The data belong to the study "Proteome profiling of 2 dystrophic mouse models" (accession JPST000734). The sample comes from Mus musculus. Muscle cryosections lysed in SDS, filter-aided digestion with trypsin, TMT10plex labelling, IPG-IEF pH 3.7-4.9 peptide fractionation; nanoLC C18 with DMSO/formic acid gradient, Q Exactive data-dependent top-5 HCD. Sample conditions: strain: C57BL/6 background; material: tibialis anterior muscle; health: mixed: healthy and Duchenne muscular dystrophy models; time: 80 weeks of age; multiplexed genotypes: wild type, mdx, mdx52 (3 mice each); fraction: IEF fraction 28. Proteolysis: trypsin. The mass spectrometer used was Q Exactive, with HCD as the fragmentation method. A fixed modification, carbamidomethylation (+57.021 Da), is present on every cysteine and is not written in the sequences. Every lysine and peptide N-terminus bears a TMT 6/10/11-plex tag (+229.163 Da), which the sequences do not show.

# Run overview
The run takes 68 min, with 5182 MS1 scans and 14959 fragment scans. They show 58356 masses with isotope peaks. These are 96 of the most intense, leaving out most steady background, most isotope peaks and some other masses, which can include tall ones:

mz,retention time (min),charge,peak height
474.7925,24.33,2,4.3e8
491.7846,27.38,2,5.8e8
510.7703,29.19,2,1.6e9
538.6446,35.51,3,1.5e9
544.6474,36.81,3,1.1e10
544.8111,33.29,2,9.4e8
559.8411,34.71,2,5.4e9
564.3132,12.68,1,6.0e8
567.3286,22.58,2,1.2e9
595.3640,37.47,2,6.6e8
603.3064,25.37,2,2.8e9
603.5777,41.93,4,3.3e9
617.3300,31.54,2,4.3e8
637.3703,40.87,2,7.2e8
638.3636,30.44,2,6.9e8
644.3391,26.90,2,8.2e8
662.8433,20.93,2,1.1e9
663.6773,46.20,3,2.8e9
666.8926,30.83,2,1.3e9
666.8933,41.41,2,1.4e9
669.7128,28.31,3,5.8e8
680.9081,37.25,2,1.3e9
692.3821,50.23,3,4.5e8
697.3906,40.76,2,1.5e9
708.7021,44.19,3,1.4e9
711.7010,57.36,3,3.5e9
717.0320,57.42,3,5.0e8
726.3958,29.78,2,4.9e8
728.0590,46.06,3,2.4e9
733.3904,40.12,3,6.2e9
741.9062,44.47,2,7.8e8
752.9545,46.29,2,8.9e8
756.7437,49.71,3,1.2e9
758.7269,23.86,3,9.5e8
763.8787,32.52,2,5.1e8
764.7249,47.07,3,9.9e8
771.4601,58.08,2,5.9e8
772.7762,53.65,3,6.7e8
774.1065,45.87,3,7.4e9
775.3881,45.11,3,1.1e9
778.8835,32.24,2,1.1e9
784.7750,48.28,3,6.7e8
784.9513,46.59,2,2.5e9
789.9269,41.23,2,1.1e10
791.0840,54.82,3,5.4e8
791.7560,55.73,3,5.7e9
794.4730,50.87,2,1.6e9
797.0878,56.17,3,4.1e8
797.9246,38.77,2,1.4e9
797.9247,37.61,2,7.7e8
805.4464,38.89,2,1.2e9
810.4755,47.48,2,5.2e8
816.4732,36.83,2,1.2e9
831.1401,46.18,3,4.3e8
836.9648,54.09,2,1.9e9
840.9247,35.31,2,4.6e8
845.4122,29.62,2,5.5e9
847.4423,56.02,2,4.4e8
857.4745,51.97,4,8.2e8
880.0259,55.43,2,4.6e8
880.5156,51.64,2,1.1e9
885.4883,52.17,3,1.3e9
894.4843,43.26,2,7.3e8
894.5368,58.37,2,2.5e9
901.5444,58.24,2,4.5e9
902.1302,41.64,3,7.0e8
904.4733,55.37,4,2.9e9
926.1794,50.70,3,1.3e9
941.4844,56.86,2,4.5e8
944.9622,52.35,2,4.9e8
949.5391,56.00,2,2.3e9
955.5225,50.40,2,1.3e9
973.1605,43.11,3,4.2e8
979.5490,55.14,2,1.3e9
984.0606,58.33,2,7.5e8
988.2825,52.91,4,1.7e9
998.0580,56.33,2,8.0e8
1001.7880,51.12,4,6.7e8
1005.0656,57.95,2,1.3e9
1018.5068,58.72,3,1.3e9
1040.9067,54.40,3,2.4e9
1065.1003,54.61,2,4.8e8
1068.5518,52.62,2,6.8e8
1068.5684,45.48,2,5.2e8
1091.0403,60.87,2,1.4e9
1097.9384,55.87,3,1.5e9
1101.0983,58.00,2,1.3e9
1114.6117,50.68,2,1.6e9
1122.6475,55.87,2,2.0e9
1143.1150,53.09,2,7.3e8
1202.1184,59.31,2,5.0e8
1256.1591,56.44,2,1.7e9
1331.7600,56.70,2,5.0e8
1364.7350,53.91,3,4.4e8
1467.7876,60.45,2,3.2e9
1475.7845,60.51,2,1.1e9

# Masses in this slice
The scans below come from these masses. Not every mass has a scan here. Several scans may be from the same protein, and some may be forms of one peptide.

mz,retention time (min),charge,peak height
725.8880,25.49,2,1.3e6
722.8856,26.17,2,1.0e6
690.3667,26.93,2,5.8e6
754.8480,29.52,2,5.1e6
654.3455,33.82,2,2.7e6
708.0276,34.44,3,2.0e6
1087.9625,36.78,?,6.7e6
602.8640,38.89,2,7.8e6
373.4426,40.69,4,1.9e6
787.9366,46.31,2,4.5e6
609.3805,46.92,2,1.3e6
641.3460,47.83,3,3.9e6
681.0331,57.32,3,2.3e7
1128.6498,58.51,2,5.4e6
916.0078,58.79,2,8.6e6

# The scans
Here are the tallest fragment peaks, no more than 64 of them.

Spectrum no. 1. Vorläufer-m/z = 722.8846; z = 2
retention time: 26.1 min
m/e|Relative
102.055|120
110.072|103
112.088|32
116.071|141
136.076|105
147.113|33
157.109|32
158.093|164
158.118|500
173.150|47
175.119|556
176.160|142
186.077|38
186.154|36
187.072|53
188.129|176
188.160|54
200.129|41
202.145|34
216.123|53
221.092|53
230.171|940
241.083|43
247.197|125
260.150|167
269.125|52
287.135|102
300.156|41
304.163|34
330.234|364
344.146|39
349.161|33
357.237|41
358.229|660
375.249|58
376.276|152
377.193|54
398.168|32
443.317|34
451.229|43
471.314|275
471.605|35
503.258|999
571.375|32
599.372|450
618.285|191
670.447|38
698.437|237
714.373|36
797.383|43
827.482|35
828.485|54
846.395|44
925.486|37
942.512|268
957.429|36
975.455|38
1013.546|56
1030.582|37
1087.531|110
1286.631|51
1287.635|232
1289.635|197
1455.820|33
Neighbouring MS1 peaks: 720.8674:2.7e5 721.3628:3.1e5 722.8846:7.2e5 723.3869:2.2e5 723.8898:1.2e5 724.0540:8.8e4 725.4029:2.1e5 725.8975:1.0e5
Likeliest peptide: QLQVEDAQER (0.99)
Source protein: SH3 and multiple ankyrin repeat domains protein 3 (Shank3, Q4ACU6)
Peak labels: 102.055 (immonium E), 112.088 (immonium R-NH3), 157.109 (y1-H2O), 158.093 (y1-NH3), 175.119 (y1), 187.072 (internal DA), 230.171 (intact tag), 287.135 (y2-NH3), 304.163 (y2), 330.234 (a1), 344.146 (internal VED), 358.229 (b1), 443.317 (a2), 471.314 (b2), 503.258 (y4), 571.375 (a3), 599.372 (b3), 618.285 (y5), 670.447 (a4), 698.437 (b4), 714.373 (precursor-NH3++), 827.482 (b5), 846.395 (y7), 925.486 (b6-NH3), 942.512 (b6), 957.429 (y8-NH3), 1013.546 (b7), 1087.531 (y9)

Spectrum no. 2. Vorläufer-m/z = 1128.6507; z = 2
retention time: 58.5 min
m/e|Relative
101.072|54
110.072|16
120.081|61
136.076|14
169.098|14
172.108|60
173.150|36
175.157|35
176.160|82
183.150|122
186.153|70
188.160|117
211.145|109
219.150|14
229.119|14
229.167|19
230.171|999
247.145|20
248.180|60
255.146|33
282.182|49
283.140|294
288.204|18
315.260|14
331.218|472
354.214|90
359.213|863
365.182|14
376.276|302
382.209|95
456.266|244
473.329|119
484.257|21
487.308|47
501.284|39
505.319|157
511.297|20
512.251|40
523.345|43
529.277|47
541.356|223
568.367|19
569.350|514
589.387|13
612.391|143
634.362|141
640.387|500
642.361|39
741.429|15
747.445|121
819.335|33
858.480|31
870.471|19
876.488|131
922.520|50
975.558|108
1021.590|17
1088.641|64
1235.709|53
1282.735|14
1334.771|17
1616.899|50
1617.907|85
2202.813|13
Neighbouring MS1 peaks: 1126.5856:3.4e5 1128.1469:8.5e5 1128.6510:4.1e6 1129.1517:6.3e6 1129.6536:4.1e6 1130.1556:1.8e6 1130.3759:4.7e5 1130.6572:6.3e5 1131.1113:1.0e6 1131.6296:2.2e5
Likeliest peptide: EPLAPGQVFLVEIEEK (0.99)
Source protein: Neuralized-like protein 2 (Neurl2, Q9D0S4)
Peak labels: 101.072 (immonium Q), 120.081 (immonium F), 169.098 (internal AP), 183.150 (internal PL-CO), 211.145 (internal PL), 219.150 (internal VF-CO), 229.119 (internal VE), 230.171 (intact tag), 247.145 (internal VF), 282.182 (internal PLA), 283.140 (internal PGQ), 331.218 (a1), 359.213 (b1), 376.276 (y1), 382.209 (internal PGQV), 456.266 (b2), 487.308 (y2-H2O), 505.319 (y2), 529.277 (internal PGQVF), 541.356 (a3), 569.350 (b3), 612.391 (a4), 634.362 (y3), 640.387 (b4), 642.361 (internal PGQVFL), 747.445 (y4), 858.480 (y5-H2O), 876.488 (y5), 922.520 (b7), 975.558 (y6), 1021.590 (b8), 1088.641 (y7), 1235.709 (y8), 1334.771 (y9), 1616.899 (y12), 1617.907 (y12 isotope)

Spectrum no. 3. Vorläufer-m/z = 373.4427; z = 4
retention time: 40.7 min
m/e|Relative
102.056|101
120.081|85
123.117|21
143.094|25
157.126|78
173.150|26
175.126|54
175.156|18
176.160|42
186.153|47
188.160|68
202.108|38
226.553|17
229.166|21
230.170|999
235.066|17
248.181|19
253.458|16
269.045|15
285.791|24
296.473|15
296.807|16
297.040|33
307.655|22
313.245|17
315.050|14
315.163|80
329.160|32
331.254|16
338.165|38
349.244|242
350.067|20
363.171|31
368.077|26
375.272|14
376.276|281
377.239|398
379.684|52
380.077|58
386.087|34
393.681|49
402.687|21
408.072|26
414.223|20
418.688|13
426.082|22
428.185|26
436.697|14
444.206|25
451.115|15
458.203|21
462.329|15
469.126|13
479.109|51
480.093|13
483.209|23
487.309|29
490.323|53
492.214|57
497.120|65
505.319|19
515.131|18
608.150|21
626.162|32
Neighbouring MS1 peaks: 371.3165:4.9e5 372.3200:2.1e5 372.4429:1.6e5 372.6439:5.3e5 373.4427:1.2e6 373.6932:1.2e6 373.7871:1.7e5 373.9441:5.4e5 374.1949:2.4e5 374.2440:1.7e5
Likeliest peptide: not identified

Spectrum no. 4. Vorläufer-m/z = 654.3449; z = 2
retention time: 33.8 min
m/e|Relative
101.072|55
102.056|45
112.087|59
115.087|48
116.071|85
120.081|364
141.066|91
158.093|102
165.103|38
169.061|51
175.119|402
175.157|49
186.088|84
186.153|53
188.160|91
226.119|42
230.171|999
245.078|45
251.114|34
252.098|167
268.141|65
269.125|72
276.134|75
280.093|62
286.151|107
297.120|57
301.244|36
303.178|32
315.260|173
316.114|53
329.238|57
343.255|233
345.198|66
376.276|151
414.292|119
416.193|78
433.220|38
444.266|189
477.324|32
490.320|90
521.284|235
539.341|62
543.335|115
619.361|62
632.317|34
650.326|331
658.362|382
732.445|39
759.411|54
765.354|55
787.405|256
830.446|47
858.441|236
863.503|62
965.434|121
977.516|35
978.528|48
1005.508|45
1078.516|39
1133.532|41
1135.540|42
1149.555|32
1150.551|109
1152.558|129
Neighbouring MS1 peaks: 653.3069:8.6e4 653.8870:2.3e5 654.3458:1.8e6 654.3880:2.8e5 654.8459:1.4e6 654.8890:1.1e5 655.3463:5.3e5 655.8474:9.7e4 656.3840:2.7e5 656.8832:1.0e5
Likeliest peptide: LAEDEAFQR (0.99)
Source protein: Plectin (Plec, Q9QXS1)
Peak labels: 101.072 (immonium Q), 102.056 (immonium E), 112.087 (immonium R-NH3), 120.081 (immonium F), 158.093 (y1-NH3), 175.119 (y1), 230.171 (intact tag), 245.078 (internal ED), 276.134 (internal FQ), 286.151 (y2-NH3), 303.178 (y2), 315.260 (a1), 316.114 (internal AED), 343.255 (b1), 414.292 (b2), 433.220 (y3-NH3), 521.284 (y4), 543.335 (b3), 632.317 (y5-H2O), 650.326 (y5), 658.362 (b4), 759.411 (a5), 765.354 (y6), 787.405 (b5), 830.446 (a6), 858.441 (b6), 965.434 (y8), 977.516 (a7), 1005.508 (b7)

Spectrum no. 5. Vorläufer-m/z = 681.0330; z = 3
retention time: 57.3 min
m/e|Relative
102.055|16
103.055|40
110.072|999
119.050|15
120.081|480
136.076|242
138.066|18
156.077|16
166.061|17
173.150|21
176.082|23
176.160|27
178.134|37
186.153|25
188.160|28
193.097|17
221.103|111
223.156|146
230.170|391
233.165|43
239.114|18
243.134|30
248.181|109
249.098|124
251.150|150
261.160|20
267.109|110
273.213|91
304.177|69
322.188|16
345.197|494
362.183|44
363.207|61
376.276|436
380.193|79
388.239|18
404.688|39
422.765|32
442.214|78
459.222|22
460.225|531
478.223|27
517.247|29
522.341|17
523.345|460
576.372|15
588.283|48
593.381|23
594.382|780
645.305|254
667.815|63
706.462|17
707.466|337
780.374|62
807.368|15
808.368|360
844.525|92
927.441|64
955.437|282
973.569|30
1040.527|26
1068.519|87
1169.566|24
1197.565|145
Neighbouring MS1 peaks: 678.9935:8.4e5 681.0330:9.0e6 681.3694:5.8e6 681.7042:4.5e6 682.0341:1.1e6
Likeliest peptide: N[+0.9840]N[+0.9840]GAGYFLEHLAFK (0.99)
Source protein: Cytochrome b-c1 complex subunit 1, mitochondrial (Uqcrc1, Q9CZ13)
Peak labels: 102.055 (immonium E), 110.072 (immonium H), 120.081 (immonium F), 136.076 (immonium Y), 223.156 (internal HL-CO), 230.170 (intact tag), 233.165 (internal FL-CO), 239.114 (internal EH-CO), 243.134 (internal LE), 249.098 (internal EH-H2O), 251.150 (internal HL), 261.160 (internal FL), 267.109 (internal EH), 322.188 (internal HLA), 345.197 (b1), 362.183 (internal LEH-H2O), 376.276 (y1), 380.193 (internal LEH), 422.765 (y5++), 442.214 (b2-H2O), 460.225 (b2), 517.247 (b3), 523.345 (y2), 576.372 (y3-H2O), 588.283 (b4), 594.382 (y3), 645.305 (b5), 667.815 (b10++), 707.466 (y4), 780.374 (a6), 808.368 (b6), 844.525 (y5), 927.441 (a7), 955.437 (b7), 973.569 (y6), 1040.527 (a8), 1068.519 (b8), 1169.566 (a9), 1197.565 (b9)

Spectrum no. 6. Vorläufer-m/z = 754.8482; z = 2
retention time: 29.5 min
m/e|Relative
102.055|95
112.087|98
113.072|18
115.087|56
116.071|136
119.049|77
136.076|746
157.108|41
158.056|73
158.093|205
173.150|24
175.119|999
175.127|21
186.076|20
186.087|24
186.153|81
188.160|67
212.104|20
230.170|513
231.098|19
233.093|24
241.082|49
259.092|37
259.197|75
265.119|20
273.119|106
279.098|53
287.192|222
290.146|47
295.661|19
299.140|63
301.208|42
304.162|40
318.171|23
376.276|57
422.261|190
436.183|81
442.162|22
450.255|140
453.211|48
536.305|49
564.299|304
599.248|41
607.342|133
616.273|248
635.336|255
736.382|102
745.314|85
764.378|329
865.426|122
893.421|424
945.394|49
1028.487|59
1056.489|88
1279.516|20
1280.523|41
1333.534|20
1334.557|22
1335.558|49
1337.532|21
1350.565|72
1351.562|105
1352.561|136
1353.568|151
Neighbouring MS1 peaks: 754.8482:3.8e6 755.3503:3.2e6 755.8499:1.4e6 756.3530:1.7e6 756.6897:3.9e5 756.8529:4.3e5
Likeliest peptide: GYNAQ[+0.9840]EYYDR (0.99)
Source protein: Glycogen phosphorylase, muscle form (Pygm, Q9WUB3)
Peak labels: 102.055 (immonium E), 112.087 (immonium R-NH3), 136.076 (immonium Y), 157.108 (y1-H2O), 158.093 (y1-NH3), 175.119 (y1), 186.087 (internal NA), 230.170 (intact tag), 231.098 (internal Q[+0.9840]E-CO), 241.082 (internal Q[+0.9840]E-H2O), 259.092 (internal Q[+0.9840]E), 259.197 (a1), 273.119 (y2-NH3), 279.098 (internal YD), 287.192 (b1), 290.146 (y2), 422.261 (a2), 436.183 (y3-NH3), 442.162 (internal YYD), 450.255 (b2), 453.211 (y3), 536.305 (a3), 564.299 (b3), 599.248 (y4-NH3), 607.342 (a4), 616.273 (y4), 635.336 (b4), 736.382 (a5), 745.314 (y5), 764.378 (b5), 865.426 (a6), 893.421 (b6), 945.394 (y7), 1028.487 (a7), 1056.489 (b7)

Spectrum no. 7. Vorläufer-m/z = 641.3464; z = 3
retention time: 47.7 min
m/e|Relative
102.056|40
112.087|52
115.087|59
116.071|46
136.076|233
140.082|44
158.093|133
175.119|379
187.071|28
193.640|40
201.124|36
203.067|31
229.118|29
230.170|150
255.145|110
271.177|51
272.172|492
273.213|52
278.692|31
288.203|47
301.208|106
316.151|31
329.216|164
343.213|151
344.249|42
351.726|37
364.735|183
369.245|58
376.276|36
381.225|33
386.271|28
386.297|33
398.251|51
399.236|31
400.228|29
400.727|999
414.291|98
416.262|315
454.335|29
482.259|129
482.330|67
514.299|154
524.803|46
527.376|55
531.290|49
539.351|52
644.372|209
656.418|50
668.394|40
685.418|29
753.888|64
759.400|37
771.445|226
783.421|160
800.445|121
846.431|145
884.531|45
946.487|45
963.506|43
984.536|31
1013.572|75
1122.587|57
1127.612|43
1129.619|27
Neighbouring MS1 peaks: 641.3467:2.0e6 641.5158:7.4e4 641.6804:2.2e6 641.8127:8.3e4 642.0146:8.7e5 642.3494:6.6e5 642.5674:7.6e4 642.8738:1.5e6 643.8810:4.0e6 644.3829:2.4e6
Likeliest peptide: RIGEDYISDLDQLR (0.99)
Source protein: Glycogen phosphorylase, muscle form (Pygm, Q9WUB3)
Peak labels: 102.056 (immonium E), 112.087 (immonium R-NH3), 136.076 (immonium Y), 158.093 (y1-NH3), 175.119 (y1), 187.071 (internal GE), 193.640 (b1++), 201.124 (internal IS), 203.067 (internal SD), 229.118 (internal DL), 230.170 (intact tag), 271.177 (y2-NH3), 278.692 (b3++), 288.203 (y2), 316.151 (internal ISD), 343.213 (b4++), 386.271 (b1), 398.251 (y3-H2O), 399.236 (y3-NH3), 400.727 (b5++), 416.262 (y3), 482.259 (b6++), 482.330 (b2-NH3), 531.290 (y4), 539.351 (b3-NH3), 644.372 (y5), 668.394 (b4-NH3), 685.418 (b4), 753.888 (b11++), 759.400 (y6), 783.421 (b5-NH3), 800.445 (b5), 846.431 (y7), 946.487 (b6-NH3), 963.506 (b6), 1122.587 (y9)

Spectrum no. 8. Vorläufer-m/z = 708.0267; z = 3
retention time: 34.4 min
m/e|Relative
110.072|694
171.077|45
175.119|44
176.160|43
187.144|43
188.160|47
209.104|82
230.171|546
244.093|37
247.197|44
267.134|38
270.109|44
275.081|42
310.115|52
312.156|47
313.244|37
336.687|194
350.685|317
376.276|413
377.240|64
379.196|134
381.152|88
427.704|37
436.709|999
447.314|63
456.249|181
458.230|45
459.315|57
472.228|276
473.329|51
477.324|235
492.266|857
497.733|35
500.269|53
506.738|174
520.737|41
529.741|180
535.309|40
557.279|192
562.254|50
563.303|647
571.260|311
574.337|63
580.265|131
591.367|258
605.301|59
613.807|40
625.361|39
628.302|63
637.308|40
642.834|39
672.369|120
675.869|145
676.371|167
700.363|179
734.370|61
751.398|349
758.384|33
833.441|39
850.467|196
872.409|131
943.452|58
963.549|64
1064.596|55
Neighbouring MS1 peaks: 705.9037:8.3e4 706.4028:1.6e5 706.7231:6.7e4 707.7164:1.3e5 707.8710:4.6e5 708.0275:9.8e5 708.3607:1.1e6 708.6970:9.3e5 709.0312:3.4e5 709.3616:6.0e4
Likeliest peptide: FN[+0.9840]AHGDAN[+0.9840]TIVCNTK (0.99)
Source protein: Galectin-1 (Lgals1, P16045)
Peak labels: 110.072 (immonium H), 209.104 (internal AH), 230.171 (intact tag), 244.093 (internal GDA), 275.081 (internal CN), 310.115 (internal HGD), 350.685 (b4++), 376.276 (y1), 377.240 (b1), 379.196 (b5++), 381.152 (internal N[+0.9840]AHG), 427.704 (b6-H2O++), 436.709 (b6++), 459.315 (y2-H2O), 472.228 (b7++), 477.324 (y2), 492.266 (b2), 520.737 (b8-H2O++), 529.741 (b8++), 535.309 (a3), 563.303 (b3), 571.260 (b9-H2O++), 574.337 (y3-NH3), 580.265 (b9++), 591.367 (y3), 672.369 (a4), 700.363 (b4), 734.370 (y4-NH3), 751.398 (y4), 833.441 (y5-NH3), 850.467 (y5), 872.409 (b6), 943.452 (b7), 963.549 (y6), 1064.596 (y7)

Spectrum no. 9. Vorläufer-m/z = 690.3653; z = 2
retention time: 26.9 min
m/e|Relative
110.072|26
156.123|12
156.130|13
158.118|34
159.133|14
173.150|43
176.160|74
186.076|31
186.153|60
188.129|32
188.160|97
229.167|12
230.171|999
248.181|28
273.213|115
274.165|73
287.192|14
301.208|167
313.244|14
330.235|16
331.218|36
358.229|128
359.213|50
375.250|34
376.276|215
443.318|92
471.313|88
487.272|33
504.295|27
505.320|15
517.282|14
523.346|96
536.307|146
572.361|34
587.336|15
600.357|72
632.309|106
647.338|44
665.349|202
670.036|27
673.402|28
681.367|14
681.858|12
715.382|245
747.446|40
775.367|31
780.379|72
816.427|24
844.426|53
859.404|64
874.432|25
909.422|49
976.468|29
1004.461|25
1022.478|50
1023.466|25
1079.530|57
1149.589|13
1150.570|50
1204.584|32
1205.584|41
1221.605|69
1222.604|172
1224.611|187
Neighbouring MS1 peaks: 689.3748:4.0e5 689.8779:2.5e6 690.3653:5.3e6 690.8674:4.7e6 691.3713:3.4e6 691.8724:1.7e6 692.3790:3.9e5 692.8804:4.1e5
Likeliest peptide: AGLEDECK (0.99)
Source protein: Transport and Golgi organization protein 1 homolog (Mia3, Q8BI84)
Peak labels: 230.171 (intact tag), 273.213 (a1), 301.208 (b1), 330.235 (a2), 358.229 (b2), 376.276 (y1), 443.318 (a3), 471.313 (b3), 536.307 (y2), 572.361 (a4), 600.357 (b4), 647.338 (y3-H2O), 665.349 (y3), 681.367 (precursor-H2O++), 681.858 (precursor-NH3++), 715.382 (b5), 780.379 (y4), 816.427 (a6), 844.426 (b6), 909.422 (y5), 976.468 (a7), 1004.461 (b7), 1079.530 (y7)

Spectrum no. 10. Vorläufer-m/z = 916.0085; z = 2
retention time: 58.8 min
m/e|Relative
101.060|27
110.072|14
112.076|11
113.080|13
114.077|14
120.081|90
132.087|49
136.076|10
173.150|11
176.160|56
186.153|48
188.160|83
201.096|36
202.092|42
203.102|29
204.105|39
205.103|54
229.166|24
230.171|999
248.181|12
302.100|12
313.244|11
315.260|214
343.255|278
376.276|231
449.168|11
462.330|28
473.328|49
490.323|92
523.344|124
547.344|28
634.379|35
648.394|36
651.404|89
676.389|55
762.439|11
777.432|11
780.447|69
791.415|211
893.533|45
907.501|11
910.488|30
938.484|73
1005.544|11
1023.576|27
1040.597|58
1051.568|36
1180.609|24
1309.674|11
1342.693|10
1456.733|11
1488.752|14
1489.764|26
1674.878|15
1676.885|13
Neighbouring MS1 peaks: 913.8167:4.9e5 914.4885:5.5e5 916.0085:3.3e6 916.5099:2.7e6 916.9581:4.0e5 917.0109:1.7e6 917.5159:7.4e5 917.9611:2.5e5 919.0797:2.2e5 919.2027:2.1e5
Likeliest peptide: IFGEDFIEQFK (0.99)
Source protein: Heat shock 70 kDa protein 12A (Hspa12a, Q8K0U4)
Peak labels: 120.081 (immonium F), 230.171 (intact tag), 302.100 (internal GED), 315.260 (a1), 343.255 (b1), 376.276 (y1), 449.168 (internal FGED), 462.330 (a2), 490.323 (b2), 523.344 (y2), 547.344 (b3), 634.379 (y3-NH3), 648.394 (a4), 651.404 (y3), 676.389 (b4), 762.439 (y4-H2O), 780.447 (y4), 791.415 (b5), 893.533 (y5), 907.501 (precursor-NH3++), 910.488 (a6), 938.484 (b6), 1023.576 (y6-NH3), 1040.597 (y6), 1051.568 (b7), 1180.609 (b8), 1488.752 (y10)

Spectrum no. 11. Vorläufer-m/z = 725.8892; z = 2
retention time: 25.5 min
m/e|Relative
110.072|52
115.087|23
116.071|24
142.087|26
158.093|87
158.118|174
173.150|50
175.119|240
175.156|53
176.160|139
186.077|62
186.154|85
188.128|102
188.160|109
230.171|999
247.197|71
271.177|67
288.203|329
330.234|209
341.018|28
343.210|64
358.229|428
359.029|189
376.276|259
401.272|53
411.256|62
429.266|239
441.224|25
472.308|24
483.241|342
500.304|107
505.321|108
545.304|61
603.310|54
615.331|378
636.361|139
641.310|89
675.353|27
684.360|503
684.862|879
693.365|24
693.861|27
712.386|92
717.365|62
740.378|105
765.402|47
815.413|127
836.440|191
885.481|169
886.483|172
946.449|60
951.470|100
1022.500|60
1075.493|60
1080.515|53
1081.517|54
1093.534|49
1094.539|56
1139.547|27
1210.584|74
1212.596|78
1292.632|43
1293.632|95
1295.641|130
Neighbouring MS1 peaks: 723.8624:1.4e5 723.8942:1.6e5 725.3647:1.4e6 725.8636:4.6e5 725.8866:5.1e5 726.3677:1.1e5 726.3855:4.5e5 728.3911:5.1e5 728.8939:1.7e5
Likeliest peptide: QAADAEMEK (0.99)
Source protein: Plectin (Plec, Q9QXS1)
Peak labels: 230.171 (intact tag), 330.234 (a1), 358.229 (b1), 376.276 (y1), 401.272 (a2), 411.256 (b2-H2O), 429.266 (b2), 472.308 (a3), 500.304 (b3), 505.321 (y2), 615.331 (b4), 636.361 (y3), 717.365 (precursor-NH3++), 765.402 (y4), 815.413 (b6), 836.440 (y5), 946.449 (b7), 951.470 (y6), 1022.500 (y7), 1075.493 (b8), 1093.534 (y8), 1094.539 (y8 isotope)

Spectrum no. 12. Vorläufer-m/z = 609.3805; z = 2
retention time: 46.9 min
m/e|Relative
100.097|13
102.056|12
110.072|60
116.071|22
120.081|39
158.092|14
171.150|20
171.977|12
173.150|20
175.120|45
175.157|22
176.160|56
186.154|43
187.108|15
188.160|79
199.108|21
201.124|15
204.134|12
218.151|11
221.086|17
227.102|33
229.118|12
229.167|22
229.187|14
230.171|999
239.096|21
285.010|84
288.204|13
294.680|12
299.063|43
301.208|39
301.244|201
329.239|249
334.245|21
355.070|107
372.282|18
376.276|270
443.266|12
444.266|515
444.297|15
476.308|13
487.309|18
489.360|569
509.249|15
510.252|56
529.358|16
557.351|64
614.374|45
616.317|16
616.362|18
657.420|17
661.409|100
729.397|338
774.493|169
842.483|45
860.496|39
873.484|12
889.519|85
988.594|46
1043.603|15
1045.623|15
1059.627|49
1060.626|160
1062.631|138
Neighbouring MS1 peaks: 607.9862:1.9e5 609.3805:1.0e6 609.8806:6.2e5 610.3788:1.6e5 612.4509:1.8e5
Likeliest peptide: VDLGDLK (0.98)
Source protein: F-box only protein 30 (Fbxo30, Q8BJL1) (or a close relative)
Peak labels: 201.124 (internal DL-CO), 229.118 (internal DL), 230.171 (intact tag), 301.244 (a1), 329.239 (b1), 376.276 (y1), 444.266 (b2), 489.360 (y2), 529.358 (a3), 557.351 (b3), 614.374 (b4), 661.409 (y4), 729.397 (b5), 774.493 (y5), 842.483 (b6), 889.519 (y6)

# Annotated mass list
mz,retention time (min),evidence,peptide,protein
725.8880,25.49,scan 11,QAADAEMEK,Plec
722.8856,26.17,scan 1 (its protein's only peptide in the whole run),QLQVEDAQER,Shank3 (rests on one peptide)
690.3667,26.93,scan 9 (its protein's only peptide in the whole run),AGLEDECK,Mia3 (rests on one peptide)
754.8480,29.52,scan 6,GYNAQ[+0.9840]EYYDR,Pygm
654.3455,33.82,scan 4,LAEDEAFQR,Plec
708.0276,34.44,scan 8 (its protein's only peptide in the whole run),FN[+0.9840]AHGDAN[+0.9840]TIVCNTK,Lgals1 (rests on one peptide)
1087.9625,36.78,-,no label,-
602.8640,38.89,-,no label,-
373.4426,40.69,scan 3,no label,-
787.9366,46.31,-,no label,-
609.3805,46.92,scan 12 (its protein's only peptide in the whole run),VDLGDLK,Fbxo30 (or a close relative) (rests on one peptide)
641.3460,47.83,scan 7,RIGEDYISDLDQLR,Pygm
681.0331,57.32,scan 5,N[+0.9840]N[+0.9840]GAGYFLEHLAFK,Uqcrc1
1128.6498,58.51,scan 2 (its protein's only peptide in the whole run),EPLAPGQVFLVEIEEK,Neurl2 (rests on one peptide)
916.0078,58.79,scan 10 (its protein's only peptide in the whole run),IFGEDFIEQFK,Hspa12a (rests on one peptide)

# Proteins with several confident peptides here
- Scans 4 and 11: 2 peptides of Plectin (Plec, Q9QXS1). These scans cover residues 2014-2022 and 2306-2314 of its 4691 residues.
- Scans 6 and 7: 2 peptides of Glycogen phosphorylase, muscle form (Pygm, Q9WUB3). These scans cover residues 507-520 and 726-735 of its 842 residues.